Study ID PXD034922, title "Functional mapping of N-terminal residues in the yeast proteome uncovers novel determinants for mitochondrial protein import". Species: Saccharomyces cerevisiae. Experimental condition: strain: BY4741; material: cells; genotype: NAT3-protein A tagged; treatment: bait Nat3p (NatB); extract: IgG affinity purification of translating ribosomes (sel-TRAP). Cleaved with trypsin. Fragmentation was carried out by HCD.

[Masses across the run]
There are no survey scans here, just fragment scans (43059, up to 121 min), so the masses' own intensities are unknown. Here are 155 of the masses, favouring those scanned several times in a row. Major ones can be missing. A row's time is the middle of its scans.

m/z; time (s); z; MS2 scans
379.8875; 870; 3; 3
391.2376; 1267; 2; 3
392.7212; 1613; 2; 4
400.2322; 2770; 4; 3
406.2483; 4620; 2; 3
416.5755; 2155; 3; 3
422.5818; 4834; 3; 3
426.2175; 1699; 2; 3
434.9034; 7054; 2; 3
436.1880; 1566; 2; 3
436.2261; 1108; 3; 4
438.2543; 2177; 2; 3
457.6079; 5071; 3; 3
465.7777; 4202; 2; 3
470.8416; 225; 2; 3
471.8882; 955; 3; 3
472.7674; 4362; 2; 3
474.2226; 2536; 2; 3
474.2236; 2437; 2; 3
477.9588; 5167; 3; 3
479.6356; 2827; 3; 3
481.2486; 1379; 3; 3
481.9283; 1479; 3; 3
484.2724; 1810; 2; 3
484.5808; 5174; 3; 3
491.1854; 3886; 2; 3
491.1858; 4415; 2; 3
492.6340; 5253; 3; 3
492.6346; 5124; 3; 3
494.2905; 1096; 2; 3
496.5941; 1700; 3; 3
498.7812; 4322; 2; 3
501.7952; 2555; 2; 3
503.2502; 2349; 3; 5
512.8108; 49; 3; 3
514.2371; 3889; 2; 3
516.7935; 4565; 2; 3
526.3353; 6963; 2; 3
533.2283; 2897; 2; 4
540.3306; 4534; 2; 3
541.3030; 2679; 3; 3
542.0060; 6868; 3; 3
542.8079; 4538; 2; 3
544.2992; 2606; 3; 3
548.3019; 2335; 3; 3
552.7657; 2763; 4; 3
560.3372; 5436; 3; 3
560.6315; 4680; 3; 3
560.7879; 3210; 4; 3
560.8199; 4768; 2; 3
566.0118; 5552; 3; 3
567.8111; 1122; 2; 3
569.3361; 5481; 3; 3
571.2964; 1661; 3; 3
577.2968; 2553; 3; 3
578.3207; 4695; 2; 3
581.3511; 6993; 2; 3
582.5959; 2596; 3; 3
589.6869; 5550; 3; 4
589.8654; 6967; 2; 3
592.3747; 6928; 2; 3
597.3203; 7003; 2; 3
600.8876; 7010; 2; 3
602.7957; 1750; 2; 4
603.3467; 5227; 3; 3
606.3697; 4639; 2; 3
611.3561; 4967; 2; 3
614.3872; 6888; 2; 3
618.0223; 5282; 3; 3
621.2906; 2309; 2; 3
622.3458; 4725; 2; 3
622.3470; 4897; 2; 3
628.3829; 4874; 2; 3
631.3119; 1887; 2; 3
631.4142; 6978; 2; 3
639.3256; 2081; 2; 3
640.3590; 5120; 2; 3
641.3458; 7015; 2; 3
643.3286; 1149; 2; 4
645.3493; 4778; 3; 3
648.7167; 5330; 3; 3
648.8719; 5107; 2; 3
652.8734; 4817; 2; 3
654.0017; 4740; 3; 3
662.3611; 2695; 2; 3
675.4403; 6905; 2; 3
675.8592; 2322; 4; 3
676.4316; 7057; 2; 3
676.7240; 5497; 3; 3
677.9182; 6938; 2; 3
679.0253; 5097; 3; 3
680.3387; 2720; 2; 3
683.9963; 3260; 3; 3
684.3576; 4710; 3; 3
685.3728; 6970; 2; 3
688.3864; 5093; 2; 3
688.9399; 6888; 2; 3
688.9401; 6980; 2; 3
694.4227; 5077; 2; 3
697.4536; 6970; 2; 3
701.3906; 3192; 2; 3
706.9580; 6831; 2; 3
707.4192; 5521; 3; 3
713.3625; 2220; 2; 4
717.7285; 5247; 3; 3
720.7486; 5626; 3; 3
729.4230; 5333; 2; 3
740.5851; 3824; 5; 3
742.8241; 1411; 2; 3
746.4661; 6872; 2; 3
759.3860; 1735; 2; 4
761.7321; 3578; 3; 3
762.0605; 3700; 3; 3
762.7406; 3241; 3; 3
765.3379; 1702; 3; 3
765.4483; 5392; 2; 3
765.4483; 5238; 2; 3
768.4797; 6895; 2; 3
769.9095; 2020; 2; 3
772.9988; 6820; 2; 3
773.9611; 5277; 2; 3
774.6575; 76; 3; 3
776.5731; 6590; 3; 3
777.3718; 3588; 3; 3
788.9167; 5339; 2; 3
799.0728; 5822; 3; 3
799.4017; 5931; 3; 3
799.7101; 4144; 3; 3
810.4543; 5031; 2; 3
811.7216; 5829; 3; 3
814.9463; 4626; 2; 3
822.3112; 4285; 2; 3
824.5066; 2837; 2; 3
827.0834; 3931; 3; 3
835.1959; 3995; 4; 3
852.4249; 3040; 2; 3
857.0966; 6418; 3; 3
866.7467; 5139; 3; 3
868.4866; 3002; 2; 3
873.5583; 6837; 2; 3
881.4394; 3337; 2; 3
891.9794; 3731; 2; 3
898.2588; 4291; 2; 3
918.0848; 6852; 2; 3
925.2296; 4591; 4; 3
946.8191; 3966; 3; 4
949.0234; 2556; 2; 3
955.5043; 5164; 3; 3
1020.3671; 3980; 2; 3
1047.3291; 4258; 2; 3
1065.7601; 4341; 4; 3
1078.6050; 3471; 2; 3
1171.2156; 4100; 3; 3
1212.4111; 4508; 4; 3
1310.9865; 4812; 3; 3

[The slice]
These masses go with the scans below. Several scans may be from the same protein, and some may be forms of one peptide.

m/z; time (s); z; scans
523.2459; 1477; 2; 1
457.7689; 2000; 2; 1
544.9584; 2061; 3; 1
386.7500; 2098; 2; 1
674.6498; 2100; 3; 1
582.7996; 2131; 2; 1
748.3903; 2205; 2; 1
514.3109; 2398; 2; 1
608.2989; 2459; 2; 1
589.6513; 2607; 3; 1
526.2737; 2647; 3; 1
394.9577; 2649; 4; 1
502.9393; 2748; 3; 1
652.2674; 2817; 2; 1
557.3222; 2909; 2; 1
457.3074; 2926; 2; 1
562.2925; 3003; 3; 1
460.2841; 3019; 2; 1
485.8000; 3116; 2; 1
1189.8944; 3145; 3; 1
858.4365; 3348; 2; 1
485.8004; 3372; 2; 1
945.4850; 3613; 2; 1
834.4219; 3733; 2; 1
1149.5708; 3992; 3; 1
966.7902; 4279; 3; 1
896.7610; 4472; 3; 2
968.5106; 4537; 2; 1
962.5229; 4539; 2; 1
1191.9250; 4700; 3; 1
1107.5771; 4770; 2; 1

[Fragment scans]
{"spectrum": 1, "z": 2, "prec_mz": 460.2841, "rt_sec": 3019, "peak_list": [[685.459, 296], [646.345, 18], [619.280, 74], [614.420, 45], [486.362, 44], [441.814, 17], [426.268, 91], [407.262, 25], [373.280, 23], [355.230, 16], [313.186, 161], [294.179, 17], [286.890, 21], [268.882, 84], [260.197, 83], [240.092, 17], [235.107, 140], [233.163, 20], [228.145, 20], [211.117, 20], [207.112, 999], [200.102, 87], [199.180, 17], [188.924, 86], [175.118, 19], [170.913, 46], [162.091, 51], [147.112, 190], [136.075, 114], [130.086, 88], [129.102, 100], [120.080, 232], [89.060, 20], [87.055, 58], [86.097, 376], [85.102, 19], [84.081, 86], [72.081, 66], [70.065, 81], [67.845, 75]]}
Best match: SFAQLIIK
P(correct): 99%
Marked peaks:
ion	m/z
imm(K-NH3)	84.081
imm(L/I)	86.097
imm(F)	120.080
y1-H2O	129.102
y1-NH3	130.086
y1	147.112
internal AQ	200.102
a2	207.112
b2	235.107
y2	260.197
internal AQL	313.186
internal QLI	355.230
y3	373.280
internal AQLI	426.268
y4	486.362
y5	614.420
y6	685.459

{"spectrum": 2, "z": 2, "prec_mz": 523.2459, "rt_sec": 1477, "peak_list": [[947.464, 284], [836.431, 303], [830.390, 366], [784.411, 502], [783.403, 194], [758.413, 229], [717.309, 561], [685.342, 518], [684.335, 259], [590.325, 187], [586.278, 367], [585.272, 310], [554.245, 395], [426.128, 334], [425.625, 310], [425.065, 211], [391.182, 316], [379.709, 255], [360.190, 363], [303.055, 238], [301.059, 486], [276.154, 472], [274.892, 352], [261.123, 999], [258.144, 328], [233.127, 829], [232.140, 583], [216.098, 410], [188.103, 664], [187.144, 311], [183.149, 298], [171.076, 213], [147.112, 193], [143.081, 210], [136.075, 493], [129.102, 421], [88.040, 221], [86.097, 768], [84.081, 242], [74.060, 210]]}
Best match: NTLYYDEK
P(correct): 99%
Marked peaks:
ion	m/z
imm(T)	74.060
imm(K-NH3)	84.081
imm(L/I)	86.097
imm(D)	88.040
y1-H2O	129.102
imm(Y)	136.075
y1	147.112
a2	188.103
b2	216.098
y2-H2O	258.144
y2	276.154
y3	391.182
y4	554.245
y5	717.309
y6	830.390

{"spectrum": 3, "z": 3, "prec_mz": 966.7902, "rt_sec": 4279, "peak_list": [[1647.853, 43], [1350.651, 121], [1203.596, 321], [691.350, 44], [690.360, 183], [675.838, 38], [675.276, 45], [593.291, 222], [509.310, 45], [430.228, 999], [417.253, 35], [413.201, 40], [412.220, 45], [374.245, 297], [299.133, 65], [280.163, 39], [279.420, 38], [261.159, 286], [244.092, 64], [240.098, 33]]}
Best match: DQQSSFSSQQQPSIFPSLSEPFANNK
P(correct): 60%
Marked peaks:
ion	m/z
b2	244.092
y2	261.159
y11-H2O²⁺	593.291
b6-H2O	675.276
y12²⁺	675.838
y6	690.360
y11	1203.596
y12	1350.651
y15	1647.853

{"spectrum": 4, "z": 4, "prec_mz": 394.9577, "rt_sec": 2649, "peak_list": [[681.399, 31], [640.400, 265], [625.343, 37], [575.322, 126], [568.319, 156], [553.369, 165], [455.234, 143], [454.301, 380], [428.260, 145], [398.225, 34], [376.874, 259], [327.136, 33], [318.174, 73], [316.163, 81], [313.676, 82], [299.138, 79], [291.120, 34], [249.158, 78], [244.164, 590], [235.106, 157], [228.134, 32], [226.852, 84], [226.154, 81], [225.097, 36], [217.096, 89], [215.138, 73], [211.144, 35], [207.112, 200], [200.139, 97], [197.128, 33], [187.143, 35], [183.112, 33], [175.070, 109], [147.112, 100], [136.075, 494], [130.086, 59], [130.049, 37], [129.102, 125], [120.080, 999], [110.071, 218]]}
Best match: DSSHELLNILHGNK
P(correct): 90%
Marked peaks:
ion	m/z
imm(H)	110.071
y1-H2O	129.102
y1-NH3	130.086
y1	147.112
a2	175.070
y3	318.174
y7²⁺	398.225
y4	455.234
y5	568.319
y6	681.399

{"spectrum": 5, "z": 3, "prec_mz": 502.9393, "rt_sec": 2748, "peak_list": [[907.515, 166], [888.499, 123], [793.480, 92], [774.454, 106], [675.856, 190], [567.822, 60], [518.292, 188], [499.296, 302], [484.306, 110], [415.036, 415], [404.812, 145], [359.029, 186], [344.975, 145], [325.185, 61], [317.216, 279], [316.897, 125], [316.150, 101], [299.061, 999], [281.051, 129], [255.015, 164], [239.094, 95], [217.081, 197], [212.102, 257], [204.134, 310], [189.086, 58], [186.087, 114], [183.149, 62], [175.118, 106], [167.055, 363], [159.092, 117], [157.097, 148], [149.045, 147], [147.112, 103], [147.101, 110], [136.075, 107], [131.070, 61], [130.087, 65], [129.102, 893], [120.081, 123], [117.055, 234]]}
Best match: GVSEVFNFKPQVR
P(correct): 99%
Marked peaks:
ion	m/z
imm(F)	120.081
a2	129.102
b2	157.097
y1	175.118
internal VSE	316.150
internal PQV	325.185
y4	499.296
y8²⁺	518.292
y9²⁺	567.822
y11²⁺	675.856
y6	774.454
y7	888.499

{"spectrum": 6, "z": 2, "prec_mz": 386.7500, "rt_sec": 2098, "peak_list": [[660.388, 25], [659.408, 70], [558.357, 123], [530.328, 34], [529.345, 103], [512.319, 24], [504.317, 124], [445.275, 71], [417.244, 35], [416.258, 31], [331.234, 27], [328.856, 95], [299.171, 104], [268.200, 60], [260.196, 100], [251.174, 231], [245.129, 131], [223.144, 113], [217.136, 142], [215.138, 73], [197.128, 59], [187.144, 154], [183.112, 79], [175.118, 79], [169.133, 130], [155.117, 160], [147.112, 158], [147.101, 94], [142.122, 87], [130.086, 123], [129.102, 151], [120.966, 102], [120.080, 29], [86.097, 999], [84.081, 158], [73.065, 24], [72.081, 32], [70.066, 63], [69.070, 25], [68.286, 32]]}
Best match: LTLNALK
P(correct): 95%
Marked peaks:
ion	m/z
imm(K-NH3)	84.081
imm(L/I)	86.097
y1-H2O	129.102
y1-NH3	130.086
y1	147.112
a2	187.144
b2-H2O	197.128
b2	215.138
y4²⁺	223.144
y2	260.196
internal LNA	299.171
y3	331.234
y4	445.275
y5	558.357
y6	659.408

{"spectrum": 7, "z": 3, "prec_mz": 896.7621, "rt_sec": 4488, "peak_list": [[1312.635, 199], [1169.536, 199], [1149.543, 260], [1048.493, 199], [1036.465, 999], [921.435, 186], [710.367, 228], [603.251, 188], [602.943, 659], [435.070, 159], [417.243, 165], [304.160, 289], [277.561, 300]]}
Best match: EVKEEIGFDLTDYIDDNQFIER
P(correct): 90%
Marked peaks:
ion	m/z
y2	304.160
y3	417.243
b6-H2O	710.367
y7	921.435
y8	1036.465
y9	1149.543

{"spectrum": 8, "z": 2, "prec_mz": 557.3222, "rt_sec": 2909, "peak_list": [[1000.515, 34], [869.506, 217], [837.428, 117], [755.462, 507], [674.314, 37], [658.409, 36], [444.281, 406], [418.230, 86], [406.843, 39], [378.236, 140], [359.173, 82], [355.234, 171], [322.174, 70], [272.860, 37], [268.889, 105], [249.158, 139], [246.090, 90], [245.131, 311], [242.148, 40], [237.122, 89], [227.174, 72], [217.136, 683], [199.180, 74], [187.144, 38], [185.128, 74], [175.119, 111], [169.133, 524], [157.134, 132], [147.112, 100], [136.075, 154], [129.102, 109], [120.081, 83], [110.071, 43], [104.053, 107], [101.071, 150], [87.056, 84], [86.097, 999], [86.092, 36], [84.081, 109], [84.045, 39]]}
Best match: LMNPTLPSLK
P(correct): 99%
Marked peaks:
ion	m/z
imm(K-NH3)	84.081
imm(L/I)	86.097
imm(N)	87.056
imm(M)	104.053
y1-H2O	129.102
y1	147.112
a2	217.136
b2	245.131
internal MN	246.090
b3	359.173
y7²⁺	378.236
y4	444.281
y6	658.409
y7	755.462
y8	869.506

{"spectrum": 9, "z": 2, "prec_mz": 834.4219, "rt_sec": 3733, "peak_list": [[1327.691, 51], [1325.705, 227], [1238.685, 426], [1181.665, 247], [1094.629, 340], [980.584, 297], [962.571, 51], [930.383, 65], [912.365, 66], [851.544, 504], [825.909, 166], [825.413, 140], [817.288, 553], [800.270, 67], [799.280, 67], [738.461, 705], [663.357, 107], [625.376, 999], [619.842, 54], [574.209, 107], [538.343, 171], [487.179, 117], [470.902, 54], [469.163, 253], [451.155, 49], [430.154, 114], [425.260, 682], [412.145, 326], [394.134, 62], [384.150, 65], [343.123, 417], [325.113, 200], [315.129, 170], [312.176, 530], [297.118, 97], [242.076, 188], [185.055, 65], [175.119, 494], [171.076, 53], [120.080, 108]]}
Best match: SN(-nh3)GTSGSNELLSILHR
P(correct): 70%
Marked peaks:
ion	m/z
y1	175.119
b2	185.055
b3	242.076
y2	312.176
a4	315.129
b4-H2O	325.113
b4	343.123
b5-H2O	412.145
y3	425.260
b5	430.154
b6-H2O	469.163
b6	487.179
y4	538.343
b7	574.209
y11²⁺	619.842
y5	625.376
y12²⁺	663.357
y6	738.461
b9-H2O	799.280
b9-NH3	800.270
b9	817.288
prec-H2O²⁺	825.413
prec-NH3²⁺	825.909
y7	851.544
b10-H2O	912.365
b10	930.383
y8-H2O	962.571
y8	980.584
y9	1094.629
y10	1181.665
y11	1238.685
y12	1325.705

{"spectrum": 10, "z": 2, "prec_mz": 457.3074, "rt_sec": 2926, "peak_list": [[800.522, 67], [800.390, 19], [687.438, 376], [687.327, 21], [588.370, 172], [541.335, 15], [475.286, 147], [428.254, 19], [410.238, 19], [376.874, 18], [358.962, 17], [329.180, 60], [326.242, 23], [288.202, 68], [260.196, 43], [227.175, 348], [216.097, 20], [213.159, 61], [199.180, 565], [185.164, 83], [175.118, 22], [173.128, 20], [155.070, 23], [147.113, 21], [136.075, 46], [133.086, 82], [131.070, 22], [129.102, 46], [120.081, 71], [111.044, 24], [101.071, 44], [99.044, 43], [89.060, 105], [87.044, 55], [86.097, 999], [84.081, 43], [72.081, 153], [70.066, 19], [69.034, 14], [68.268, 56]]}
Best match: LLVLSQLK
P(correct): 99%
Marked peaks:
ion	m/z
imm(V)	72.081
imm(K-NH3)	84.081
imm(L/I)	86.097
imm(Q)	101.071
y1-H2O	129.102
y1	147.113
internal LV-CO	185.164
a2	199.180
internal LV	213.159
internal SQ	216.097
b2	227.175
y2	260.196
b3	326.242
internal LSQ	329.180
y4	475.286
y5	588.370
y6	687.438
y7	800.522

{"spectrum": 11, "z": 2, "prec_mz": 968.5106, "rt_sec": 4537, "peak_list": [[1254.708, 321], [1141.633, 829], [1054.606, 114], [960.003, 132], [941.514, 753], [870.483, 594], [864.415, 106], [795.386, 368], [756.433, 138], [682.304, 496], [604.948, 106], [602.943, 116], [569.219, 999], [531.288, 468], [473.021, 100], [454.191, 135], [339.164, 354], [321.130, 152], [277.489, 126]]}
Best match: AN(-nh3)GLDDLLSLAGGPKPASTR
P(correct): 70%
Marked peaks:
ion	m/z
b4	339.164
b5	454.191
y5	531.288
b6	569.219
b7	682.304
y7	756.433
b8	795.386
b9-H2O	864.415
y9	870.483
y10	941.514
prec-NH3²⁺	960.003
y11	1054.606
y12	1141.633
y13	1254.708

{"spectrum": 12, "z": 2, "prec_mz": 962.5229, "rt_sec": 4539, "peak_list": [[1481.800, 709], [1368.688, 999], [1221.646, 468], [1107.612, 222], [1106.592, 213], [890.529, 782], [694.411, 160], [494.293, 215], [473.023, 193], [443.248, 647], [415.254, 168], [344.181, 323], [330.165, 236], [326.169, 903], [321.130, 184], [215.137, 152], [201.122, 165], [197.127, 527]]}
Best match: ITEVIFDSEPVSISFLK
P(correct): 99%
Marked peaks:
ion	m/z
b2-H2O	197.127
internal SI	201.122
b2	215.137
b3-H2O	326.169
internal TEV	330.165
b3	344.181
a4	415.254
b4	443.248
y4	494.293
y6	694.411
y8	890.529
y10	1106.592
y11	1221.646
y12	1368.688
y13	1481.800

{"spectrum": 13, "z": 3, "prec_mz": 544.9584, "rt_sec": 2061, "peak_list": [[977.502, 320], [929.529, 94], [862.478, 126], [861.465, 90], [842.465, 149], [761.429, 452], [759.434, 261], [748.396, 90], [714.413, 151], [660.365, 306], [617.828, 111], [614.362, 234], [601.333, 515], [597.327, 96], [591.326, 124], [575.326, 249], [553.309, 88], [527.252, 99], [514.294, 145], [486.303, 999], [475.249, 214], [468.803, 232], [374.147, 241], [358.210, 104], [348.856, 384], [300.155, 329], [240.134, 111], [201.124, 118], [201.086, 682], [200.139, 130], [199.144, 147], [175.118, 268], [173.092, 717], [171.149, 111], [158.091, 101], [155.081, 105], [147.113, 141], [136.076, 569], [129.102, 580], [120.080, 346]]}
Best match: AEVVEKDTFQPTIR
P(correct): 99%
Marked peaks:
ion	m/z
imm(F)	120.080
y1-NH3	158.091
internal VV-CO	171.149
a2	173.092
y1	175.118
internal VV	199.144
b2	201.086
b3	300.155
y4	486.303
y9²⁺	553.309
y5	614.362
y10²⁺	617.828
y6	761.429
y7	862.478
y8	977.502

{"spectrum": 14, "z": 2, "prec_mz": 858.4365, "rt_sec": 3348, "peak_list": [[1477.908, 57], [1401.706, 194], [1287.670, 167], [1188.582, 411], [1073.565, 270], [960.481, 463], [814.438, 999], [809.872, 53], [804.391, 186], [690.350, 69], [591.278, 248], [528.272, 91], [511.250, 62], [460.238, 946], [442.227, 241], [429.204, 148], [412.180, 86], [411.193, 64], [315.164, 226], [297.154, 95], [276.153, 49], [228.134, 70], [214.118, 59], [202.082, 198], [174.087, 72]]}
Best match: NSLNVDIGVNVMPSEK
P(correct): 99%
Marked peaks:
ion	m/z
a2	174.087
b2	202.082
internal NV	214.118
internal LN	228.134
y2	276.153
b3-H2O	297.154
b3	315.164
b4-H2O	411.193
b4-NH3	412.180
b4	429.204
y4-H2O	442.227
y4	460.238
b5-NH3	511.250
b5	528.272
y5	591.278
y6	690.350
y7	804.391
y9	960.481
y10	1073.565
y11	1188.582
y12	1287.670
y13	1401.706

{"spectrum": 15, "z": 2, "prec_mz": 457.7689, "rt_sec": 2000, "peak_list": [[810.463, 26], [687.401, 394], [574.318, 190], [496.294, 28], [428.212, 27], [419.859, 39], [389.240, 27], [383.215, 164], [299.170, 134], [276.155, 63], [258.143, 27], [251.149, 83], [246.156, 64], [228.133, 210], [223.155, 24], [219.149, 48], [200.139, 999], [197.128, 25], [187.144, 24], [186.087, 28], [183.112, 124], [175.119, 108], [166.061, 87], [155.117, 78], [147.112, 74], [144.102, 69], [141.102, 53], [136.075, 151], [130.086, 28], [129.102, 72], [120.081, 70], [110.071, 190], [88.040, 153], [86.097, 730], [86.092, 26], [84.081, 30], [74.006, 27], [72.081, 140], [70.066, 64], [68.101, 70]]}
Best match: NIIGQIEK
P(correct): 98%
Marked peaks:
ion	m/z
imm(K-NH3)	84.081
imm(L/I)	86.097
y1-H2O	129.102
y1-NH3	130.086
y1	147.112
internal GQ	186.087
a2	200.139
b2	228.133
y2-H2O	258.143
y2	276.155
internal IGQ	299.170
y3	389.240
internal GQIE	428.212
y5	574.318
y6	687.401

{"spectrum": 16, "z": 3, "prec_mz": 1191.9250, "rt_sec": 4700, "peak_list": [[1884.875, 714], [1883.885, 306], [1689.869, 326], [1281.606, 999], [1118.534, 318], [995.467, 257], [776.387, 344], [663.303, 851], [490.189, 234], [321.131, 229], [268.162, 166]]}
Best match: LPGLSIDKPNVYSFGTPYNDIYNDLLSQSADR selected as M+1
P(correct): 60%
Marked peaks:
ion	m/z
b3	268.162
internal PYND	490.189
y6	663.303
y7	776.387
y10	1118.534
y11	1281.606
b16	1689.869
y16	1883.885
y16 isotope	1884.875

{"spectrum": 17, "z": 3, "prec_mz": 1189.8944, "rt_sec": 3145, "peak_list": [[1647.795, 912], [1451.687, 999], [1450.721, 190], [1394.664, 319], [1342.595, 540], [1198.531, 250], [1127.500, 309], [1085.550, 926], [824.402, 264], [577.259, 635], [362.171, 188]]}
Best match: YAPNYQQSYQVPYTSQPVGPVAGNSSYQSQTR selected as M+2
P(correct): 60%
Marked peaks:
ion	m/z
internal PYT	362.171
internal PYTSQ	577.259
y16²⁺	824.402
y10	1127.500
y11	1198.531
b11	1342.595
y13	1394.664
y14	1451.687
y16	1647.795

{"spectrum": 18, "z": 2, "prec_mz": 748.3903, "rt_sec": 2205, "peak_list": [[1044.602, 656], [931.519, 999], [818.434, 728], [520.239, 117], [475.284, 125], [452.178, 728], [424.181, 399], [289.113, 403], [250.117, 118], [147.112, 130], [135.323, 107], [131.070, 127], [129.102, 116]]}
Best match: SSNYILSQQTNIK
P(correct): 99%
Marked peaks:
ion	m/z
y1-H2O	129.102
y1	147.112
b3	289.113
a4	424.181
b4	452.178
y4	475.284
y7	818.434
y8	931.519
y9	1044.602

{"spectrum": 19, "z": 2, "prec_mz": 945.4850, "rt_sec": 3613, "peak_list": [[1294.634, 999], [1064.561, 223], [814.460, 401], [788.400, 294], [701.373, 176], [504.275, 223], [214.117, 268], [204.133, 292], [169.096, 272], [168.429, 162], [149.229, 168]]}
Best match: VNTPAIDDYGNLITVER
P(correct): 90%
Marked peaks:
ion	m/z
internal PA	169.096
b2	214.117
y4	504.275
y14²⁺	788.400
y9	1064.561

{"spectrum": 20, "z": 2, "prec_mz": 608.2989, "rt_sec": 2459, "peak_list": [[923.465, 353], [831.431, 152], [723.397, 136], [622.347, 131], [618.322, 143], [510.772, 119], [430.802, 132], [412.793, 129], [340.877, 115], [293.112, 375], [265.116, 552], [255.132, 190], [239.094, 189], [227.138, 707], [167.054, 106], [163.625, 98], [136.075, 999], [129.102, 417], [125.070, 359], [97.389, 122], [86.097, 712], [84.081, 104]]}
Best match: YEEATSLFQK
P(correct): 90%
Marked peaks:
ion	m/z
imm(K-NH3)	84.081
imm(L/I)	86.097
y1-H2O	129.102
imm(Y)	136.075
a2	265.116
b2	293.112
y5	622.347
y6	723.397
y8	923.465

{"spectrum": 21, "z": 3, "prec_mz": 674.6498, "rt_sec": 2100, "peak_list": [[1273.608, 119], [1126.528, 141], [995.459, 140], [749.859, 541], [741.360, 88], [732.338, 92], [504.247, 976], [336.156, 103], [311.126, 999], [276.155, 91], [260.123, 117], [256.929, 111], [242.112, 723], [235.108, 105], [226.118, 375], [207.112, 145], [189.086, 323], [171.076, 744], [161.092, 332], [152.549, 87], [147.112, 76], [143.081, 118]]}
Best match: STAYTPQFGQNHSVPMEK
P(correct): 90%
Marked peaks:
ion	m/z
y1	147.112
a2	161.092
b2-H2O	171.076
b2	189.086
internal AY-CO	207.112
internal PQ	226.118
internal AY	235.108
b3-H2O	242.112
b3	260.123
y2	276.155
internal TAY	336.156
y4	504.247
y13²⁺	749.859
y10	1126.528
y11	1273.608

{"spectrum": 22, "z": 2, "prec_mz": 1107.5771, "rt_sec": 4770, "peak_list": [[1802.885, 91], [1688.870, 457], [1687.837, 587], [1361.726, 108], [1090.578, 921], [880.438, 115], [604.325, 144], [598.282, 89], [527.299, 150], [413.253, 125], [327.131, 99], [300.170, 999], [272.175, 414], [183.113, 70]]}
Best match: LWLNPNDTGLPLFEGSALEK
P(correct): 90%
Marked peaks:
ion	m/z
a2	272.175
b2	300.170
internal PND	327.131
b3	413.253
b4	527.299
internal PNDTGL	598.282
y6	604.325
y8	880.438
y10	1090.578
y13	1361.726
y16	1687.837

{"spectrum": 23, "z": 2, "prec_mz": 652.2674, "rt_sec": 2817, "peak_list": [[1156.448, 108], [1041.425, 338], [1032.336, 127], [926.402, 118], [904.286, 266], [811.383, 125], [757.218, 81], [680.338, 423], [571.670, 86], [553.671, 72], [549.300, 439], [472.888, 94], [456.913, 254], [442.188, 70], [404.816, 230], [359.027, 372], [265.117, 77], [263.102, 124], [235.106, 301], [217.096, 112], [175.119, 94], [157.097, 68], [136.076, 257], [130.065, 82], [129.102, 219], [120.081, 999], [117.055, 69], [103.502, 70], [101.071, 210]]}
Best match: FDDDMMSSSLR
P(correct): 99%
Marked peaks:
ion	m/z
imm(F)	120.081
y1	175.119
a2	235.106
b2	263.102
y5	549.300
y6	680.338
y7	811.383
y8	926.402
y9	1041.425
y10	1156.448

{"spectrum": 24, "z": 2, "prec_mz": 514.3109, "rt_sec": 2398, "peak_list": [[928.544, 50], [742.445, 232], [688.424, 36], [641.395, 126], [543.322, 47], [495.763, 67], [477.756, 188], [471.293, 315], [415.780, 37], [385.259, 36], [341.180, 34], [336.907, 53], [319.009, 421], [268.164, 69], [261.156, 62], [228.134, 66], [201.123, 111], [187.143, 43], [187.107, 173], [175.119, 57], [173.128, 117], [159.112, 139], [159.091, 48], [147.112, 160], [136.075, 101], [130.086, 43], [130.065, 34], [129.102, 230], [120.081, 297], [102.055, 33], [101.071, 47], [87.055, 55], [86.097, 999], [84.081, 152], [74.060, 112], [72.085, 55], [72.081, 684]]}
Best match: VSVTGLPLNK
P(correct): 99%
Marked peaks:
ion	m/z
imm(V)	72.081
imm(T)	74.060
imm(K-NH3)	84.081
imm(L/I)	86.097
imm(N)	87.055
y1-H2O	129.102
y1-NH3	130.086
y1	147.112
a2	159.112
internal VT-CO	173.128
b2	187.107
internal VT	201.123
internal LN	228.134
y2	261.156
b3-H2O	268.164
y4	471.293
y6	641.395
y7	742.445
y9	928.544

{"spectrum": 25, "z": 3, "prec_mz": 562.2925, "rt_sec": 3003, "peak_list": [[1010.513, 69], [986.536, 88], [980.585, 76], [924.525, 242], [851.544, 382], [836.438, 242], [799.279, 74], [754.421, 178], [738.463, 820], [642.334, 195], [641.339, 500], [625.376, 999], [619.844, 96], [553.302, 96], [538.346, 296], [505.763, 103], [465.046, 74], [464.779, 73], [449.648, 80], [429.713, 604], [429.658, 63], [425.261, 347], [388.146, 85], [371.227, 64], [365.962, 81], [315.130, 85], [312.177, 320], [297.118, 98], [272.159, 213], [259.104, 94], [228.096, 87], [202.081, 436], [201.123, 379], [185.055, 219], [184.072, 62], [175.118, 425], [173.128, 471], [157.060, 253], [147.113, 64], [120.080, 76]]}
Best match: SNGTSGSNELLSILHR
P(correct): 99%
Marked peaks:
ion	m/z
internal LS-CO	173.128
y1	175.118
b2-H2O	184.072
b2-NH3	185.055
internal LS	201.123
b2	202.081
b3	259.104
y2	312.177
internal GSNE	388.146
y3	425.261
y4	538.346
y11²⁺	619.844
y5	625.376
y6	738.463
y7	851.544
y8	980.585

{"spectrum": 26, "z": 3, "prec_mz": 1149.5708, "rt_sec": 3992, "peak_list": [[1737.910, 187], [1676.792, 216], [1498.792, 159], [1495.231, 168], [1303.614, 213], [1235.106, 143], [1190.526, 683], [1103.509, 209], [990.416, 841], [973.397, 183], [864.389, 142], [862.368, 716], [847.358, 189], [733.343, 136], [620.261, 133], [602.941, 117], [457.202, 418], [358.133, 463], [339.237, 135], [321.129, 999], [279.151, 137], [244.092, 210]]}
Best match: NENVYIMIPLKEPLDGTSQLSIQGNDENASR selected as M+1
P(correct): 90%
Marked peaks:
ion	m/z
b2	244.092
internal PLK	339.237
b3	358.133
b4	457.202
b5	620.261
b6	733.343
b7-NH3	847.358
y8	862.368
b7	864.389
y9-NH3	973.397
y9	990.416
y10	1103.509
y11	1190.526
y23²⁺	1235.106
y12	1303.614
y27²⁺	1495.231
y16	1676.792

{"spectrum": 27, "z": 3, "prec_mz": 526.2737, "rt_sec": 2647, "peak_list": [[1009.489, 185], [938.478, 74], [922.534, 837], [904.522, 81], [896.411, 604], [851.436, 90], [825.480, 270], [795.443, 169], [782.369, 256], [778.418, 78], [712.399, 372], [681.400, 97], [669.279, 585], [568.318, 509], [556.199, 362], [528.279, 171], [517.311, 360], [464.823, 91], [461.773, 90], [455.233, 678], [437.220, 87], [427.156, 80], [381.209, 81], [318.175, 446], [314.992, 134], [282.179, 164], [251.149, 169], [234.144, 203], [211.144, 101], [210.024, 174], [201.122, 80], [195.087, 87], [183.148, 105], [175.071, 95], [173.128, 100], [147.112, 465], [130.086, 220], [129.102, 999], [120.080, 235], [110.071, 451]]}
Same neutral mass as scan 4, at another charge and at about the same time. Recurring here: scan 4's y1, y3, y4, y5 and y6.
Best match: DSSHELLNILHGNK
P(correct): 99%
Marked peaks:
ion	m/z
imm(H)	110.071
y1-H2O	129.102
y1-NH3	130.086
y1	147.112
a2	175.071
internal HG	195.087
internal LH	251.149
y3	318.175
b4	427.156
y4-H2O	437.220
y4	455.233
b5	556.199
y5	568.318
b6	669.279
y6	681.400
y7-NH3	778.418
b7	782.369
y7	795.443
b8	896.411
b9	1009.489

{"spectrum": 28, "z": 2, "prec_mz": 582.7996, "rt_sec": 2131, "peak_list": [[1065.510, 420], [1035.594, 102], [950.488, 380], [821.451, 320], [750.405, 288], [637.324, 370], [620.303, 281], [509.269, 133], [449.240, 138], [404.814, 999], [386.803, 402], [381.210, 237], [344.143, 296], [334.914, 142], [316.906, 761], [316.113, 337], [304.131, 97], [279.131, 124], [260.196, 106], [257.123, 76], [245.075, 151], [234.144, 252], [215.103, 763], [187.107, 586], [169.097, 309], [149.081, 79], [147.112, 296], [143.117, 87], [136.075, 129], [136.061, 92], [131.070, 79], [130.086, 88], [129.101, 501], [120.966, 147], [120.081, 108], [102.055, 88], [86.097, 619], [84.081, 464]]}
Best match: VDEALQQFSK
P(correct): 99%
Marked peaks:
ion	m/z
imm(K-NH3)	84.081
imm(L/I)	86.097
imm(E)	102.055
imm(F)	120.081
y1-H2O	129.101
y1-NH3	130.086
y1	147.112
a2	187.107
b2	215.103
y2	234.144
internal DE	245.075
internal QQ	257.123
internal DEA	316.113
b3	344.143
y3	381.210
y4	509.269
y5-NH3	620.303
y5	637.324
y6	750.405
y7	821.451
y8	950.488
y9	1065.510

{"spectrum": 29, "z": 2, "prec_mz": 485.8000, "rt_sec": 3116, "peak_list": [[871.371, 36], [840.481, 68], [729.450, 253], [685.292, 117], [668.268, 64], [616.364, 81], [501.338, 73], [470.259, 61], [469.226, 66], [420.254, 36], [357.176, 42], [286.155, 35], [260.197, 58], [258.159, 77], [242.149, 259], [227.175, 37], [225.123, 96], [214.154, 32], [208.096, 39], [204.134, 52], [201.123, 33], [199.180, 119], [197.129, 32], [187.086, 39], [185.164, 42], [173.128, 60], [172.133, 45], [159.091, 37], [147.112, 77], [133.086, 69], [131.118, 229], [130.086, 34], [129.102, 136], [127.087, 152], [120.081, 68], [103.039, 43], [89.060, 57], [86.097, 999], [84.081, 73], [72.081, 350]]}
Best match: LQLDLQLK
P(correct): 99%
Marked peaks:
ion	m/z
imm(K-NH3)	84.081
imm(L/I)	86.097
y1-H2O	129.102
y1-NH3	130.086
y1	147.112
a2	214.154
b2-NH3	225.123
b2	242.149
y2	260.197
internal QLD	357.176
y7-H2O²⁺	420.254
b4	470.259
y4	501.338
y5	616.364
y6	729.450
y7-NH3	840.481

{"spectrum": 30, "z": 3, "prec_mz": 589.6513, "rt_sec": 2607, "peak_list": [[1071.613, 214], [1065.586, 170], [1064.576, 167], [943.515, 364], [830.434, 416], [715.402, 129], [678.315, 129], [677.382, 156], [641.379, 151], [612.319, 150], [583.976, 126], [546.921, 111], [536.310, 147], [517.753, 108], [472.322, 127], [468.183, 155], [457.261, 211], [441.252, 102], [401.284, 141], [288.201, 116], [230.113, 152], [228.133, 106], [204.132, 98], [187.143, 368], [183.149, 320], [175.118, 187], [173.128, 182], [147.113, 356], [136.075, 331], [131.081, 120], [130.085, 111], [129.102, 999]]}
Best match: QENNPIKIDNEALLR
P(correct): 99%
Marked peaks:
ion	m/z
y1	175.118
a2	230.113
y2	288.201
y3	401.284
b4-H2O	468.183
y4	472.322
y9²⁺	536.310
prec-NH3³⁺	583.976
y11²⁺	641.379
b6-H2O	678.315
y6	715.402
y7	830.434
y8	943.515
y9	1071.613

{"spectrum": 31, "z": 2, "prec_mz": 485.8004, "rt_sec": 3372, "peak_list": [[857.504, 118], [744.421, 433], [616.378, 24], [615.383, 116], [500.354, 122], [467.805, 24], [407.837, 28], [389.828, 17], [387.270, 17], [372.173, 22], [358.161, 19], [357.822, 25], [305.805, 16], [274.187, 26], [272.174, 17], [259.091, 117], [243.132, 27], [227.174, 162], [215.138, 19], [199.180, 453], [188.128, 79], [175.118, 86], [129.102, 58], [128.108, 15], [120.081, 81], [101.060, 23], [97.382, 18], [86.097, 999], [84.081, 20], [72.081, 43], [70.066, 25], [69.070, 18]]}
Best match: ILEDLLVR
P(correct): 99%
Marked peaks:
ion	m/z
imm(V)	72.081
imm(L/I)	86.097
y1	175.118
a2	199.180
internal LE-CO	215.138
b2	227.174
internal LE	243.132
y2	274.187
internal LED	358.161
y3	387.270
y4	500.354
y5	615.383
y6	744.421
y7	857.504

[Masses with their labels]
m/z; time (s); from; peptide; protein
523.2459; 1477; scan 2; NTLYYDEK; SEC16
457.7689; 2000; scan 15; NIIGQIEK; YLL032C
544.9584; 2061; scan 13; AEVVEKDTFQPTIR; SEC16
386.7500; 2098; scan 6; LTLNALK; PCF11 (or a close relative)
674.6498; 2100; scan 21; STAYTPQFGQNHSVPMEK; SEC16
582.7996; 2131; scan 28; VDEALQQFSK; DCP2
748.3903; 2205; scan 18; SSNYILSQQTNIK; ROM2
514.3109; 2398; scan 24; VSVTGLPLNK; RCO1
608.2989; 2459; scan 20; YEEATSLFQK; TES1
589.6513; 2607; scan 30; QENNPIKIDNEALLR; SEC16
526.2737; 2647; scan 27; DSSHELLNILHGNK; DCP2
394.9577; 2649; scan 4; DSSHELLNILHGNK; DCP2
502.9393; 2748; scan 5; GVSEVFNFKPQVR; DCP2
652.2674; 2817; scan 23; FDDDMMSSSLR; ROM2
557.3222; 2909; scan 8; LMNPTLPSLK; DCP2
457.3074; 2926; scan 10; LLVLSQLK; PCF11
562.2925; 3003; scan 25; SNGTSGSNELLSILHR; DCP2
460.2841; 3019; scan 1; SFAQLIIK; DCP2
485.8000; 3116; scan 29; LQLDLQLK; ASK10 (or a close relative)
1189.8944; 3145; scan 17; YAPNYQQSYQVPYTSQPVGPVAGNSSYQSQTR selected as M+2 (uncertain); SEC16, if the peptide is right
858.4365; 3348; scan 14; NSLNVDIGVNVMPSEK; DCP2
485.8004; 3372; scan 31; ILEDLLVR; DCP2
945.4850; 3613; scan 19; VNTPAIDDYGNLITVER; ASK10
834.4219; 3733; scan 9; SN(-nh3)GTSGSNELLSILHR (uncertain); DCP2, if the peptide is right
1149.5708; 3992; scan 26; NENVYIMIPLKEPLDGTSQLSIQGNDENASR selected as M+1; YLL032C
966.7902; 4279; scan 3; DQQSSFSSQQQPSIFPSLSEPFANNK (uncertain); DCP2, if the peptide is right
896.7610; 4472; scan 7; EVKEEIGFDLTDYIDDNQFIER; DCP2
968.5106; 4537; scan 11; AN(-nh3)GLDDLLSLAGGPKPASTR (uncertain); SEC16, if the peptide is right
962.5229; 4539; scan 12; ITEVIFDSEPVSISFLK; ROM2
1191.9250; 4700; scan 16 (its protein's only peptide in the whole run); LPGLSIDKPNVYSFGTPYNDIYNDLLSQSADR selected as M+1 (uncertain); SSU72, if the peptide is right (rests on one peptide)
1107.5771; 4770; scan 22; LWLNPNDTGLPLFEGSALEK; PCF11

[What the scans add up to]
- Scans 1, 4, 5, 7, 8, 14, 25, 27, 28 and 31: 9 peptides of m7GpppN-mRNA hydrolase (DCP2, P53550). These scans cover residues 18-25, 58-67, 70-77, 89-98, 149-170, 184-196, 547-562, 892-905 and 954-969 of its 970 residues. Scans 3 and 9 may belong here too.
- Scans 2, 13, 21 and 30: 4 peptides of COPII coat assembly protein SEC16 (SEC16, P48415). These scans cover residues 976-990, 1558-1575, 1945-1958 and 2048-2055 of its 2195 residues. Scans 11 and 17 may belong here too.
- Scans 6, 10 and 22: 3 peptides of Protein PCF11 (PCF11, P39081). These scans cover residues 111-130, 186-193 and 201-207 of its 626 residues. 1 of the peptides could also come from a close relative.
- Scans 12, 18 and 23: 3 peptides of RHO1 GDP-GTP exchange protein 2 (ROM2, P51862). These scans cover residues 96-108, 779-789 and 1191-1207 of its 1356 residues.
- Scans 15 and 26: 2 peptides of KH domain-containing protein YLL032C (YLL032C, Q07834). These scans cover residues 590-628 of its 825 residues.
- Scans 19 and 29: 2 peptides of Activator of SKN7 protein 10 (ASK10, P48361). These scans cover residues 364-371 and 806-822 of its 1146 residues. 1 of the peptides could also come from a close relative.